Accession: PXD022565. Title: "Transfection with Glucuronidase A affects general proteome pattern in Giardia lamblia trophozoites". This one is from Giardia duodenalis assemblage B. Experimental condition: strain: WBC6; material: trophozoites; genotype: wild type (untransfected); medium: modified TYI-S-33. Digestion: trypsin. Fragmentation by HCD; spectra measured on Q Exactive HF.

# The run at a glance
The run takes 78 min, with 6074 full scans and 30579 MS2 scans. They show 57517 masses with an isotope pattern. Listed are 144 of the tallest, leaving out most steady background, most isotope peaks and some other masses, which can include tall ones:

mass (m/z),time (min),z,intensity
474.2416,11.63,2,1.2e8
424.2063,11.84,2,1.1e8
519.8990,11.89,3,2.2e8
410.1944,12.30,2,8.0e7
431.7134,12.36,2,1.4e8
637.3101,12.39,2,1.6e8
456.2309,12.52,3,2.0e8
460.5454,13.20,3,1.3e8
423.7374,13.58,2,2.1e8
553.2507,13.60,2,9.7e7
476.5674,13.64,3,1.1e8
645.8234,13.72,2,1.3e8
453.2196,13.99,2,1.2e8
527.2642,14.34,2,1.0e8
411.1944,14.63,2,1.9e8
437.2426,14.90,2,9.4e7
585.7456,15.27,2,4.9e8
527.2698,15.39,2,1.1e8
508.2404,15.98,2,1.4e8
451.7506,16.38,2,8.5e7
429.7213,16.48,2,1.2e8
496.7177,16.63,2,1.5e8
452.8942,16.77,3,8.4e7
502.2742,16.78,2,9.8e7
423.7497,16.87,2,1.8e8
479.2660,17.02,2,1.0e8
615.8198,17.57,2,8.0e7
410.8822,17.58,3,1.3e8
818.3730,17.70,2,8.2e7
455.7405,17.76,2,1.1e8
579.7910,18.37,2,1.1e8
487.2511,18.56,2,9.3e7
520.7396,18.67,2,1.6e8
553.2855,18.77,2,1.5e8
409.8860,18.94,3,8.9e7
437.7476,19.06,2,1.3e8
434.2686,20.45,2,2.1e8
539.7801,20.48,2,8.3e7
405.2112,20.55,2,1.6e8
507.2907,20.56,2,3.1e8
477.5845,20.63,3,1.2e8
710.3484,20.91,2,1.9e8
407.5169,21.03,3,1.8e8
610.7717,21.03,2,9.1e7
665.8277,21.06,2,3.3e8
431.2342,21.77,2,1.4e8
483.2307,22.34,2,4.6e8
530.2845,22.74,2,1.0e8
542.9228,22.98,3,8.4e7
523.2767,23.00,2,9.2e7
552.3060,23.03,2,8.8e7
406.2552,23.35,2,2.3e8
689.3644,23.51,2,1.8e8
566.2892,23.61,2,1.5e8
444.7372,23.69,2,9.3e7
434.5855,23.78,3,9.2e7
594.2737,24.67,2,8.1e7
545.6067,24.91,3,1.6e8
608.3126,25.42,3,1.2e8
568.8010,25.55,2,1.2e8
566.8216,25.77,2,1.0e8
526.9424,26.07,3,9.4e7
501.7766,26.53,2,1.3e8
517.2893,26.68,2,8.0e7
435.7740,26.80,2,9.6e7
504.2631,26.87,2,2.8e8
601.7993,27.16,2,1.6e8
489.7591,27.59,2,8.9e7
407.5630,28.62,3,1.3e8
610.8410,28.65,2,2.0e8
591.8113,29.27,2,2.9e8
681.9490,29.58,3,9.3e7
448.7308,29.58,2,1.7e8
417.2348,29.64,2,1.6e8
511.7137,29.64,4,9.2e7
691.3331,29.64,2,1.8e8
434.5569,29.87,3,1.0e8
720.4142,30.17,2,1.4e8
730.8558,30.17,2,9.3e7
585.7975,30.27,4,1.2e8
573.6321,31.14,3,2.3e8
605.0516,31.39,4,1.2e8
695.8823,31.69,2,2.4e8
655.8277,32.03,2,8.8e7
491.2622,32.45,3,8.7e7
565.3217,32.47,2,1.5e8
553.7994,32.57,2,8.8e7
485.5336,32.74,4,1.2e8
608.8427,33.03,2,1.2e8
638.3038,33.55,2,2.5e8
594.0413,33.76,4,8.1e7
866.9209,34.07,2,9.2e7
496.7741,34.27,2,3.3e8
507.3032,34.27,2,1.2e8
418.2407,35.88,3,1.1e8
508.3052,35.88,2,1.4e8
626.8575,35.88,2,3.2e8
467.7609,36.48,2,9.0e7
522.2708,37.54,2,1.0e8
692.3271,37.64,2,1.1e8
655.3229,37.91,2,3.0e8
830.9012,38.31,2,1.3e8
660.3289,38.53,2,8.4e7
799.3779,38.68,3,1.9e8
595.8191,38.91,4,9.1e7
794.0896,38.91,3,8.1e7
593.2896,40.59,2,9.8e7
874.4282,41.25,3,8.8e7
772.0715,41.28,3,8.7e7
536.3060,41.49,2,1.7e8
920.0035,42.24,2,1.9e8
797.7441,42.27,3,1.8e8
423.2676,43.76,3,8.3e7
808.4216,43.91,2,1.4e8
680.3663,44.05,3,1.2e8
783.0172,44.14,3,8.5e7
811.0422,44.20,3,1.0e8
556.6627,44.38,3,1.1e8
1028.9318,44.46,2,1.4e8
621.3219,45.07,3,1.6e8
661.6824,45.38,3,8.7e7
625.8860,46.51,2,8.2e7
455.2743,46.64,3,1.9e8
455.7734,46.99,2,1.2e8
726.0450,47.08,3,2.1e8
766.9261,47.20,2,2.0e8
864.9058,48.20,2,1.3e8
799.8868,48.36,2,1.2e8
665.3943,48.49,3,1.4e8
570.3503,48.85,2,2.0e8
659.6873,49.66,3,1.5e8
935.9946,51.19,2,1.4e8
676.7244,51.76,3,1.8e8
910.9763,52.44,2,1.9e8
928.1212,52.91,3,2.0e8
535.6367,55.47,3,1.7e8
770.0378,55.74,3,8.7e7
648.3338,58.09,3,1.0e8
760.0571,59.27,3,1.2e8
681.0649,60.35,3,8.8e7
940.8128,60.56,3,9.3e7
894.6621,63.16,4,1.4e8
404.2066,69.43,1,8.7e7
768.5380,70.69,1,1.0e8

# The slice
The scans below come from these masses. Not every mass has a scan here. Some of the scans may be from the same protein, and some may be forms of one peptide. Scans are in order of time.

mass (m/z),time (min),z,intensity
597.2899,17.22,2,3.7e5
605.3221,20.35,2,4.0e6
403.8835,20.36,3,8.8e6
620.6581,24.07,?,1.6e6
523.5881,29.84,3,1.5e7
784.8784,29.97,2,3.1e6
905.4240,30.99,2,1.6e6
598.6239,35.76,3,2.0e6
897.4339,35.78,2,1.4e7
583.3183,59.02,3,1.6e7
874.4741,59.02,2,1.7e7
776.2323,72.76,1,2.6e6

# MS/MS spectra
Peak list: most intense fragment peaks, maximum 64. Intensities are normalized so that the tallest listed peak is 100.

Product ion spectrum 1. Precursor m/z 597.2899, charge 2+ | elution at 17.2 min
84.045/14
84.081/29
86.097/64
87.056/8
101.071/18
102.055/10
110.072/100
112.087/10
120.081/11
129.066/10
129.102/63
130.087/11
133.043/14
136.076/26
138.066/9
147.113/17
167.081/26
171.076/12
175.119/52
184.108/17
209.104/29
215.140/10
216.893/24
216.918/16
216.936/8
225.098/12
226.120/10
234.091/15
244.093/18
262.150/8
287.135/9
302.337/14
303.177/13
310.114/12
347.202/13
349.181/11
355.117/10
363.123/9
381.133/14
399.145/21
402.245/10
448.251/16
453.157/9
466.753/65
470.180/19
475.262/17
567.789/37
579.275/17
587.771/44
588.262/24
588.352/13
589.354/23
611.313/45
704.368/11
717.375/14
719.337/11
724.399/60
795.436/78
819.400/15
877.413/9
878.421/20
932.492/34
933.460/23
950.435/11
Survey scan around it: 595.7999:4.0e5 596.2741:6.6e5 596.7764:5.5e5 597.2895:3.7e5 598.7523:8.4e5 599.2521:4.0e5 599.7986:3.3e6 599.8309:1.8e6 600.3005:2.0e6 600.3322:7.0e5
Peak annotations: immonium L/I = 86.097 | immonium H = 110.072 | immonium R-17 = 112.087 | a1 = 133.043 | immonium Y = 136.076 | y1 = 175.119 | internal-HA = 209.104 | a2 = 234.091 | y2 = 262.150 | y3 = 349.181 | b3-18 = 381.133 | b3 = 399.145 | y4 = 448.251 | y8^2 = 466.753 | b4 = 470.180 | y5 = 611.313 | y6 = 724.399 | y7 = 795.436 | y8 = 932.492
Top candidate: C[+57.0215]THALYVSSR
Match confidence: 99%
From: Aminoacyl-histidine dipeptidase (QR46_4897, A0A132NM51)
Likely co-fragmented peptide: AGDAC[+57.0215]ESVVAGR, charge 2, m/z 596.27; its peaks: b2 = 129.066 | b3 = 244.093 | y3 = 303.177 | y4 = 402.245 | y8 = 877.413

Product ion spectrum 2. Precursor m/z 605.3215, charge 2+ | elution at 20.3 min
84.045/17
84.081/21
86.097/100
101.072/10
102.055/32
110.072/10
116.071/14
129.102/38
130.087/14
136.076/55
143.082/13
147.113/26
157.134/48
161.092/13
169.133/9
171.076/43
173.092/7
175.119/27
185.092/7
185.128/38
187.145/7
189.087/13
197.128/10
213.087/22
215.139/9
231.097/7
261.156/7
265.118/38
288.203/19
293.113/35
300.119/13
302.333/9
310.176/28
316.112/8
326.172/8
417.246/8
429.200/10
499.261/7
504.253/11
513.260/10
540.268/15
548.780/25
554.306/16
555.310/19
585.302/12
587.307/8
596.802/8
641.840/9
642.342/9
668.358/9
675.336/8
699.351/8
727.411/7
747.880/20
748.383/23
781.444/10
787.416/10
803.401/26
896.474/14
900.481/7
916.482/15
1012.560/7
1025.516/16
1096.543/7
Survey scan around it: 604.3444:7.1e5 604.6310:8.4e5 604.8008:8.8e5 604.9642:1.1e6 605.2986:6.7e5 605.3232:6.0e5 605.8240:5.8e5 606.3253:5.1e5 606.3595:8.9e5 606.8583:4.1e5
Peak annotations: immonium E-18 = 84.045 | immonium K-17 = 84.081 | immonium L/I = 86.097 | immonium E = 102.055 | y1-18 = 129.102 | y1-17 = 130.087 | immonium Y = 136.076 | y1 = 147.113 | a2 = 157.134 | b2 = 185.128 | internal-TE-18 = 213.087 | internal-TE = 231.097 | internal-EY-28 = 265.118 | internal-EY = 293.113 | y2 = 310.176 | internal-AED = 316.112 | y5-17^2 = 326.172 | b4 = 429.200 | y8-18^2 = 504.253 | y8^2 = 513.260 | y4 = 540.268 | y9^2 = 548.780 | precursor-17^2 = 596.802 | y5 = 668.358 | y6 = 781.444 | y7 = 896.474 | y8 = 1025.516 | y9 = 1096.543
Top candidate: LAEDLKTEYK
Match confidence: 99%
From: Aminoacyl-histidine dipeptidase (QR46_4897, A0A132NM51)

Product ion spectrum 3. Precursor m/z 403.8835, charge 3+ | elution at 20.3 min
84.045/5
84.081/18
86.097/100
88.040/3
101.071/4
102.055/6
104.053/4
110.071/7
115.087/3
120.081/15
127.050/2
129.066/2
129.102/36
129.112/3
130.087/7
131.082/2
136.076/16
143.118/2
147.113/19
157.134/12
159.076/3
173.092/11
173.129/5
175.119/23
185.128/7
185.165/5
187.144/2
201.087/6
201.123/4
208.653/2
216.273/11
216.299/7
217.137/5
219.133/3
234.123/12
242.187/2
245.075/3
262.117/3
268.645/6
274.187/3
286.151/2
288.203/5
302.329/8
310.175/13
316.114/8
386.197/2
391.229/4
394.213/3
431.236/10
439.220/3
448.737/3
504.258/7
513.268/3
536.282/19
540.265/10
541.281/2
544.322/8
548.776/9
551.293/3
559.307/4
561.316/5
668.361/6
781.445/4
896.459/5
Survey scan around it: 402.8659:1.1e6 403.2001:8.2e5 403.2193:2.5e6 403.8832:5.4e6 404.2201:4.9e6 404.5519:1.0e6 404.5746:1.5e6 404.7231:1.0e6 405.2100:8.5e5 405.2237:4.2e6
The same neutral mass as scan 2, in a different charge state and at about the same time. Shared peaks include that scan's y1, y2, y4, y5, y6, y7, y8^2 and y9^2.
Peak annotations: immonium E-18 = 84.045 | immonium K-17 = 84.081 | immonium L/I = 86.097 | immonium D = 88.040 | immonium E = 102.055 | y1-18 = 129.102 | y1-17 = 130.087 | immonium Y = 136.076 | y1 = 147.113 | a2 = 157.134 | internal-AE-28 = 173.092 | b2 = 185.128 | internal-AE = 201.087 | internal-LK = 242.187 | internal-ED = 245.075 | y2 = 310.175 | internal-AED = 316.114 | y6^2 = 391.229 | y3 = 439.220 | y7^2 = 448.737 | y8-18^2 = 504.258 | y8^2 = 513.268 | y4 = 540.265 | y9^2 = 548.776 | y5 = 668.361 | y6 = 781.445 | y7 = 896.459
Top candidate: LAEDLKTEYK
Match confidence: 99%
From: Aminoacyl-histidine dipeptidase (QR46_4897, A0A132NM51)

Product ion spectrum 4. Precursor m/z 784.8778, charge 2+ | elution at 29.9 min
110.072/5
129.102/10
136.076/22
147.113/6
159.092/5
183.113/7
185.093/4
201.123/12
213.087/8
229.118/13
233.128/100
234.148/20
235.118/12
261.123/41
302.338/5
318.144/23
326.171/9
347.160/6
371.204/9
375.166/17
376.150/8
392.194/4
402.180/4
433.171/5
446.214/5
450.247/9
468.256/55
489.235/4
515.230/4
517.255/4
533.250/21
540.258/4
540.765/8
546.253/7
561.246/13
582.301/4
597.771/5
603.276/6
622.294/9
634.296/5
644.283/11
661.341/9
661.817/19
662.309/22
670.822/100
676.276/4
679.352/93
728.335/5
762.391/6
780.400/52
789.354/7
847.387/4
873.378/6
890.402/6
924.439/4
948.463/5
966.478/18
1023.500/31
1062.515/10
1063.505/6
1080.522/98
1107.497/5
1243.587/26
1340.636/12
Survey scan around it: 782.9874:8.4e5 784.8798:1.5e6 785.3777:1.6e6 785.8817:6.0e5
Peak annotations: immonium H = 110.072 | y1-18 = 129.102 | immonium Y = 136.076 | y1 = 147.113 | immonium W = 159.092 | internal-DP-28 = 185.093 | a2 = 201.123 | internal-DP = 213.087 | b2 = 229.118 | internal-PY-28 = 233.128 | y2 = 234.148 | internal-PH = 235.118 | internal-PY = 261.123 | internal-PYG = 318.144 | b3 = 326.171 | y3 = 371.204 | internal-PYGG = 375.166 | internal-DPY = 376.150 | internal-GGWT = 402.180 | internal-DPYG = 433.171 | internal-PNPH = 446.214 | y4-18 = 450.247 | y4 = 468.256 | b4 = 489.235 | internal-PNPHS = 533.250 | y10^2 = 540.765 | b5 = 546.253 | internal-PYGGW = 561.246 | y5 = 582.301 | b6 = 603.276 | y11^2 = 622.294 | y6-18 = 661.341 | y12-18^2 = 661.817 | y12-17^2 = 662.309 | y12^2 = 670.822 | y6 = 679.352 | y13^2 = 728.335 | y7-18 = 762.391 | y7 = 780.400 | b7 = 789.354 | b8 = 890.402 | y8-18 = 948.463 | y8 = 966.478 | y9 = 1023.500 | y10-18 = 1062.515 | y10-17 = 1063.505 | y10 = 1080.522 | y11 = 1243.587 | y12 = 1340.636
Top candidate: LDPYGGWTPNPHSK
Match confidence: 99%
From: Aminoacyl-histidine dipeptidase (QR46_4897, A0A132NM51)

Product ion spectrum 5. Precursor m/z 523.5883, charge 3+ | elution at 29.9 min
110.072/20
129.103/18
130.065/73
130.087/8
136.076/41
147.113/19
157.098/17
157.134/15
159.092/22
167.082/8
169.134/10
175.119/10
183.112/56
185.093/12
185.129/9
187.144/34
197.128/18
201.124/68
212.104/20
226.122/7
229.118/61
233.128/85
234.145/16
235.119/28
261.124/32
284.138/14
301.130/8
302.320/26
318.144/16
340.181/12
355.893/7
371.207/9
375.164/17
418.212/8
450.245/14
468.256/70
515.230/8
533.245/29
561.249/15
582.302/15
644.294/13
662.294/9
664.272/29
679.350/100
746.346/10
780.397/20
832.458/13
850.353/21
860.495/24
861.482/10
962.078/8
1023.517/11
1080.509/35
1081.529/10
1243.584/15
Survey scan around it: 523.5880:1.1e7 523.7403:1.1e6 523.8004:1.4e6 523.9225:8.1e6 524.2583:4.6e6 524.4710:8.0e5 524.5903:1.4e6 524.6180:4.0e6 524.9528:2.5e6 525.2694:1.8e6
The same neutral mass as scan 4, in a different charge state and at about the same time. The peaks in common include scan 4's y3, y4, y5, y6, y7, y9, y10 and y11.
Peak annotations: immonium H = 110.072 | y1-18 = 129.103 | y1-17 = 130.087 | immonium Y = 136.076 | y1 = 147.113 | immonium W = 159.092 | a2 = 201.124 | internal-PN = 212.104 | y4-17^2 = 226.122 | b2 = 229.118 | internal-PY-28 = 233.128 | y2 = 234.145 | internal-PH = 235.119 | internal-PY = 261.124 | internal-GGW = 301.130 | internal-PYG = 318.144 | y6^2 = 340.181 | y3 = 371.207 | internal-PYGG = 375.164 | y4-18 = 450.245 | y4 = 468.256 | internal-PNPHS = 533.245 | internal-PYGGW = 561.249 | y5 = 582.302 | internal-PYGGWT = 662.294 | y6 = 679.350 | y7 = 780.397 | y9 = 1023.517 | y10 = 1080.509 | y11 = 1243.584
Top candidate: LDPYGGWTPNPHSK
Match confidence: 99%
From: Aminoacyl-histidine dipeptidase (QR46_4897, A0A132NM51)

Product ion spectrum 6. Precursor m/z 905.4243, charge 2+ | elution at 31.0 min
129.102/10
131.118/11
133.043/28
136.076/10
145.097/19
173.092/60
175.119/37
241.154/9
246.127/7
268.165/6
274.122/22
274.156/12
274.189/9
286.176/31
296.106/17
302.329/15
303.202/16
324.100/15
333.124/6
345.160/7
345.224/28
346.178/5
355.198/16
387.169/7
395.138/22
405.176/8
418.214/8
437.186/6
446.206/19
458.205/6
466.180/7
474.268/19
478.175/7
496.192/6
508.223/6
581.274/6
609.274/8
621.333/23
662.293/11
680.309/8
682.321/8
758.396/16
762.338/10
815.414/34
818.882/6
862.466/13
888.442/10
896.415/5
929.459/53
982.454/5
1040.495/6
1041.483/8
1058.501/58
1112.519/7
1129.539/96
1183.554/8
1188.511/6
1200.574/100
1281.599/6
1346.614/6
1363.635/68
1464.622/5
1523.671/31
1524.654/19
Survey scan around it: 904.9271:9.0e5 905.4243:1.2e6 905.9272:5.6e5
Peak annotations: immonium C(cam) = 133.043 | immonium Y = 136.076 | a2 = 145.097 | b2 = 173.092 | y1 = 175.119 | internal-LC[+57.0215]-28 = 246.127 | b3-18 = 268.165 | internal-LC[+57.0215] = 274.122 | y2 = 274.189 | b3 = 286.176 | internal-C[+57.0215]Y-28 = 296.106 | internal-C[+57.0215]Y = 324.100 | internal-ALC[+57.0215] = 345.160 | y3 = 345.224 | internal-C[+57.0215]YA = 395.138 | a4 = 418.214 | internal-LC[+57.0215]Y = 437.186 | b4 = 446.206 | y4 = 474.268 | internal-ALC[+57.0215]Y = 508.223 | a5 = 581.274 | b5 = 609.274 | y5 = 621.333 | b6-18 = 662.293 | b6 = 680.309 | y12^2 = 682.321 | y6 = 758.396 | y13^2 = 762.338 | y7 = 815.414 | y14^2 = 818.882 | precursor-17^2 = 896.415 | y8 = 929.459 | y9-18 = 1040.495 | y9-17 = 1041.483 | y9 = 1058.501 | y10-17 = 1112.519 | y10 = 1129.539 | y11-17 = 1183.554 | b11 = 1188.511 | y11 = 1200.574 | y12-17 = 1346.614 | y12 = 1363.635 | b13 = 1464.622 | y13 = 1523.671
Top candidate: TALC[+57.0215]YAAENGHFEAVR selected as M+1
Match confidence: 90%

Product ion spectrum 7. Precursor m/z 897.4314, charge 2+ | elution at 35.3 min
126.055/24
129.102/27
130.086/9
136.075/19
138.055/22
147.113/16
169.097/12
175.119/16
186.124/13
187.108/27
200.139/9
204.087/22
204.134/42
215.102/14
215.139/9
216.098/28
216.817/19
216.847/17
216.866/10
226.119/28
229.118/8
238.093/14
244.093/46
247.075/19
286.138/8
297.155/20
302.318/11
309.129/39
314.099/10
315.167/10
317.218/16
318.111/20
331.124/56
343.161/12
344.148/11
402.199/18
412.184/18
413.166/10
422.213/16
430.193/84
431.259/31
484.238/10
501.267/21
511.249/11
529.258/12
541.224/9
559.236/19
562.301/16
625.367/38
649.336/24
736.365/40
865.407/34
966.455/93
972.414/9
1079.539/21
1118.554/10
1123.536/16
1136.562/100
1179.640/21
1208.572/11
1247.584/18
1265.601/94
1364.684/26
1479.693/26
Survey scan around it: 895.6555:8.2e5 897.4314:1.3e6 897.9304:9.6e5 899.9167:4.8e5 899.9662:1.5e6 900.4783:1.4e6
Peak annotations: y1-18 = 129.102 | y1-17 = 130.086 | y1 = 147.113 | b2-18 = 169.097 | y2-18 = 186.124 | b2 = 187.108 | y2 = 204.134 | internal-DV = 215.102 | internal-LT = 215.139 | internal-SQ = 216.098 | internal-VE = 229.118 | internal-QD = 244.093 | internal-VEG = 286.138 | b3-18 = 297.155 | b3 = 315.167 | y3 = 317.218 | internal-SQD = 331.124 | internal-QDV = 343.161 | internal-DVE = 344.148 | a4 = 402.199 | b4-18 = 412.184 | b4-17 = 413.166 | b4 = 430.193 | y4 = 431.259 | a5 = 501.267 | b5-18 = 511.249 | b5 = 529.258 | y5 = 562.301 | y6 = 649.336 | y7 = 736.365 | y8 = 865.407 | y9 = 966.455 | y10 = 1079.539 | y11-18 = 1118.554 | y11 = 1136.562 | y12-18 = 1247.584 | y12 = 1265.601 | y13 = 1364.684 | y14 = 1479.693
Top candidate: VSQDVEGLTESSMNLGK
Match confidence: 99%
From: Aminoacyl-histidine dipeptidase (QR46_4897, A0A132NM51)

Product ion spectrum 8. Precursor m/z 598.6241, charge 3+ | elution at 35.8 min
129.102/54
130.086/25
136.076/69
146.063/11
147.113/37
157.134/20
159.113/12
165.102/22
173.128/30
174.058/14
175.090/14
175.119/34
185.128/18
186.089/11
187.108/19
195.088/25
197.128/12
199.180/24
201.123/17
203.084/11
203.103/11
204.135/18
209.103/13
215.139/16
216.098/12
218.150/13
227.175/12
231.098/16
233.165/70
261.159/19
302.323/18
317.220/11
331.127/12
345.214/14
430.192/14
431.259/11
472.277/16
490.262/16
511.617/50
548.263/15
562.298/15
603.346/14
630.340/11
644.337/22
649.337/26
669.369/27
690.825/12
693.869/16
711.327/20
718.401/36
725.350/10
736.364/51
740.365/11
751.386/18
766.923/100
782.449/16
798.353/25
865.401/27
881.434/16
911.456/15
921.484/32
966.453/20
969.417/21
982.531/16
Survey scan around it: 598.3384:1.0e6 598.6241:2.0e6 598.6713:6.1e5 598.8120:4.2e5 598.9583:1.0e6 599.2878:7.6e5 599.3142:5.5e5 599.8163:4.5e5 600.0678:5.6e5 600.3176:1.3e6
The same neutral mass as scan 7, at another charge and at about the same time. Recurring here: that scan's y2, y3, y4, y5, y6, y7, y8 and y9.
Peak annotations: y1-18 = 129.102 | y1-17 = 130.086 | y1 = 147.113 | y3^2 = 159.113 | b2 = 187.108 | y2 = 204.135 | y3 = 317.220 | internal-SQD = 331.127 | b4 = 430.192 | y4 = 431.259 | y5 = 562.298 | y6 = 649.337 | y7 = 736.364 | y14^2 = 740.365 | y8 = 865.401 | b9-18 = 911.456 | y9 = 966.453
Top candidate: VSQDVEGLTESSMNLGK
Match confidence: 99%
From: Aminoacyl-histidine dipeptidase (QR46_4897, A0A132NM51)

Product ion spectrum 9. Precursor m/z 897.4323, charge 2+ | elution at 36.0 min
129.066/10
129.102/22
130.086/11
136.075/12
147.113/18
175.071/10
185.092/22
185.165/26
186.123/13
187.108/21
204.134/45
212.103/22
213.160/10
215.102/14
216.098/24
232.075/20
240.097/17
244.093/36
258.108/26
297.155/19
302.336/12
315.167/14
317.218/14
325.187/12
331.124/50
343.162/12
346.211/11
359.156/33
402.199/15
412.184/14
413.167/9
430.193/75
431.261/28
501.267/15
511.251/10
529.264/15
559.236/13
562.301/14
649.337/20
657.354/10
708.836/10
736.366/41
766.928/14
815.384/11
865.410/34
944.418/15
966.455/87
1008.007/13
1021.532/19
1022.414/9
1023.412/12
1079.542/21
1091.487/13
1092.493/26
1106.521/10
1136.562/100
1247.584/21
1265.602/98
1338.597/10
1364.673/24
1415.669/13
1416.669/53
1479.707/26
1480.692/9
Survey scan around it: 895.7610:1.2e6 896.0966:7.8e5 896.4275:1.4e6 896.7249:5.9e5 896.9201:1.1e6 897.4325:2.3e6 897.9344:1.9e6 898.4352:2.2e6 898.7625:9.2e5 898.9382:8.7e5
Same neutral mass as scan 8, in a different charge state and at about the same time. The peaks in common include that scan's y2, y3, y4, y5, y6, y7, y8 and y9.
Peak annotations: y1-18 = 129.102 | y1-17 = 130.086 | y1 = 147.113 | internal-SS = 175.071 | y2-18 = 186.123 | b2 = 187.108 | y2 = 204.134 | internal-DV = 215.102 | internal-SQ = 216.098 | internal-QD = 244.093 | b3-18 = 297.155 | b3 = 315.167 | y3 = 317.218 | internal-SQD = 331.124 | internal-QDV = 343.162 | a4 = 402.199 | b4-18 = 412.184 | b4-17 = 413.167 | b4 = 430.193 | y4 = 431.261 | a5 = 501.267 | b5-18 = 511.251 | b5 = 529.264 | y5 = 562.301 | y6 = 649.337 | y7 = 736.366 | y8 = 865.410 | y9 = 966.455 | y10 = 1079.542 | y11 = 1136.562 | y12-18 = 1247.584 | y12 = 1265.602 | y13 = 1364.673 | y14 = 1479.707
Top candidate: VSQDVEGLTESSMNLGK
Match confidence: 99%
From: Aminoacyl-histidine dipeptidase (QR46_4897, A0A132NM51)

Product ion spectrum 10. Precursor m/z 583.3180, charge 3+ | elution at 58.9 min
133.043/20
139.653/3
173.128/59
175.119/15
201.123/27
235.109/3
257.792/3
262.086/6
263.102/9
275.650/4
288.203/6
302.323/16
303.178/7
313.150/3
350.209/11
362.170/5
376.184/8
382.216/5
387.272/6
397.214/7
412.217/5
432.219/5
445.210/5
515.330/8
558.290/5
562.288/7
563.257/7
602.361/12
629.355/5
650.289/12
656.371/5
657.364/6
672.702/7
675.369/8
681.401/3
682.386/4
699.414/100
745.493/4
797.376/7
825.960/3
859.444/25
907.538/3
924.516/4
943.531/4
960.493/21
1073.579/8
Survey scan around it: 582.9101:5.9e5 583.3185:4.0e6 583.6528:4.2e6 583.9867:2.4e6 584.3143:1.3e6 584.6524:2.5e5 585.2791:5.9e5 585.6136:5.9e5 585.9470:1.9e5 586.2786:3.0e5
Peak annotations: immonium C(cam) = 133.043 | a2 = 173.128 | y1 = 175.119 | b2 = 201.123 | internal-DF-28 = 235.109 | internal-TC[+57.0215] = 262.086 | internal-DF = 263.102 | y2 = 288.203 | internal-PSQ = 313.150 | y6^2 = 350.209 | internal-VDF = 362.170 | internal-DFL = 376.184 | y3 = 387.272 | internal-PSQV = 412.217 | y4 = 515.330 | b5 = 562.288 | y5 = 602.361 | b6-18 = 657.364 | b6 = 675.369 | y6-18 = 681.401 | y6-17 = 682.386 | y6 = 699.414 | y7 = 859.444 | y8 = 960.493 | y9 = 1073.579
Top candidate: SLVDFLLTC[+57.0215]PSQVIR
Match confidence: 99%
From: Aminoacyl-histidine dipeptidase (QR46_4897, A0A132NM51)
Likely co-fragmented peptide: RAELVSHLNASLRPLIDEVFSMEQR, charge 5, m/z 582.91; its peaks: y2 = 303.178 | y3 = 432.219 | y4 = 563.257 | y5 = 650.289 | b6 = 656.371

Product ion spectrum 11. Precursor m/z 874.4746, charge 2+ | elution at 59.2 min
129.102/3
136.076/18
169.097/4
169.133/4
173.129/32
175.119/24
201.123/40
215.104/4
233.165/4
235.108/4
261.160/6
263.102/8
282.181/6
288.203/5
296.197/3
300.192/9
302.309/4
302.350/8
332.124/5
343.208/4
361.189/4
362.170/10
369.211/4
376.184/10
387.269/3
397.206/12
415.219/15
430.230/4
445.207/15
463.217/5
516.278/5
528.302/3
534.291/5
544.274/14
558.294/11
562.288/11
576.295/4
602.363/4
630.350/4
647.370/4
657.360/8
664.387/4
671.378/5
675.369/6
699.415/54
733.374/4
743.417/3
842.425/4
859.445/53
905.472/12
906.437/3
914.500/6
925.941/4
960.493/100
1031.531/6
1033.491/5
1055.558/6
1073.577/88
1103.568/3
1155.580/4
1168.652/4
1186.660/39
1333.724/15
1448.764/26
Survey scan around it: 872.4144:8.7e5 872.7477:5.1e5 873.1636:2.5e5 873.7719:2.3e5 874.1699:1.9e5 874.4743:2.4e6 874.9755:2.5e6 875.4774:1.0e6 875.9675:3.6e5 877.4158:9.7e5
Same neutral mass as scan 10, in a different charge state and at about the same time. Recurring here: scan 10's y1, y2, y3, y5, y6, y7, y8 and y9.
Peak annotations: a2 = 173.129 | y1 = 175.119 | b2 = 201.123 | internal-VD = 215.104 | internal-FL-28 = 233.165 | internal-DF-28 = 235.108 | internal-FL = 261.160 | internal-DF = 263.102 | b3-18 = 282.181 | y2 = 288.203 | b3 = 300.192 | internal-VDF = 362.170 | internal-DFL = 376.184 | y3 = 387.269 | b4-18 = 397.206 | b4 = 415.219 | y7^2 = 430.230 | a5 = 534.291 | b5-18 = 544.274 | b5 = 562.288 | y5 = 602.363 | b6-18 = 657.360 | b6 = 675.369 | y6 = 699.415 | y7-17 = 842.425 | y7 = 859.445 | y8 = 960.493 | b9-18 = 1031.531 | y9-18 = 1055.558 | y9 = 1073.577 | y10-18 = 1168.652 | y10 = 1186.660 | y11 = 1333.724 | y12 = 1448.764
Top candidate: SLVDFLLTC[+57.0215]PSQVIR
Match confidence: 99%
From: Aminoacyl-histidine dipeptidase (QR46_4897, A0A132NM51)

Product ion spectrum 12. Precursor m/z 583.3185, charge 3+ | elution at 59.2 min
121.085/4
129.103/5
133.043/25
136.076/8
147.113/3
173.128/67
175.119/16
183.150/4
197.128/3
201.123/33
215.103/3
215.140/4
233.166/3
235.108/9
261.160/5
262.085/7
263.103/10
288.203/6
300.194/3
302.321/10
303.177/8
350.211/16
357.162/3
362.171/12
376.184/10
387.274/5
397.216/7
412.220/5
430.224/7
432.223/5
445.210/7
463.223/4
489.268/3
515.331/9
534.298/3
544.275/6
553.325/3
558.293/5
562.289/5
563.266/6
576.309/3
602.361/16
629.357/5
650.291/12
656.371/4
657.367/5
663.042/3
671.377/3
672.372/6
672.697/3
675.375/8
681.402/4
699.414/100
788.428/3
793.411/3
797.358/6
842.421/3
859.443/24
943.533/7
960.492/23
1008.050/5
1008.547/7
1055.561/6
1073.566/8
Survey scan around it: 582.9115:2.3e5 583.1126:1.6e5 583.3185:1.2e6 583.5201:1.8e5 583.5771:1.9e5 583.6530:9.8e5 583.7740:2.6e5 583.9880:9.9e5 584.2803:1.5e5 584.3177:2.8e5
The same neutral mass as scan 11, at another charge and at about the same time. Shared peaks include scan 11's y2, y3, y5, y6, y7, y7^2, y8 and y9.
Peak annotations: immonium C(cam) = 133.043 | a2 = 173.128 | y1 = 175.119 | internal-LT-18 = 197.128 | b2 = 201.123 | internal-VD = 215.103 | internal-LT = 215.140 | internal-FL-28 = 233.166 | internal-DF-28 = 235.108 | internal-FL = 261.160 | internal-TC[+57.0215] = 262.085 | internal-DF = 263.103 | y2 = 288.203 | b3 = 300.194 | y6^2 = 350.211 | internal-VDF = 362.171 | internal-DFL = 376.184 | y3 = 387.274 | internal-PSQV = 412.220 | y7^2 = 430.224 | internal-DFLL = 489.268 | y4 = 515.331 | b5-18 = 544.275 | b5 = 562.289 | y5 = 602.361 | b6-18 = 657.367 | b6 = 675.375 | y6-18 = 681.402 | y6 = 699.414 | y7-17 = 842.421 | y7 = 859.443 | y8 = 960.492 | y9-18 = 1055.561 | y9 = 1073.566
Top candidate: SLVDFLLTC[+57.0215]PSQVIR
Match confidence: 99%
From: Aminoacyl-histidine dipeptidase (QR46_4897, A0A132NM51)

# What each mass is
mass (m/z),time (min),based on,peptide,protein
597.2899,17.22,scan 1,C[+57.0215]THALYVSSR,Aminoacyl-histidine dipeptidase (A0A132NM51)
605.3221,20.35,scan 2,LAEDLKTEYK,Aminoacyl-histidine dipeptidase (A0A132NM51)
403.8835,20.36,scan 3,LAEDLKTEYK,Aminoacyl-histidine dipeptidase (A0A132NM51)
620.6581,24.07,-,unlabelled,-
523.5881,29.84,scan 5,LDPYGGWTPNPHSK,Aminoacyl-histidine dipeptidase (A0A132NM51)
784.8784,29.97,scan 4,LDPYGGWTPNPHSK,Aminoacyl-histidine dipeptidase (A0A132NM51)
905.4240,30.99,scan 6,TALC[+57.0215]YAAENGHFEAVR selected as M+1,-
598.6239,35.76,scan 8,VSQDVEGLTESSMNLGK,Aminoacyl-histidine dipeptidase (A0A132NM51)
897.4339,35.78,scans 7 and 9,VSQDVEGLTESSMNLGK,Aminoacyl-histidine dipeptidase (A0A132NM51)
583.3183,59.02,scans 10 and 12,SLVDFLLTC[+57.0215]PSQVIR,Aminoacyl-histidine dipeptidase (A0A132NM51)
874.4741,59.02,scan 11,SLVDFLLTC[+57.0215]PSQVIR,Aminoacyl-histidine dipeptidase (A0A132NM51)
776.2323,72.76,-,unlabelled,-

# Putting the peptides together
- Scans 1, 2, 3, 4, 5, 7, 8, 9, 10, 11 and 12: 5 peptides of Aminoacyl-histidine dipeptidase (QR46_4897, A0A132NM51). These scans cover residues 296-305, 326-367 and 415-428 of its 509 residues.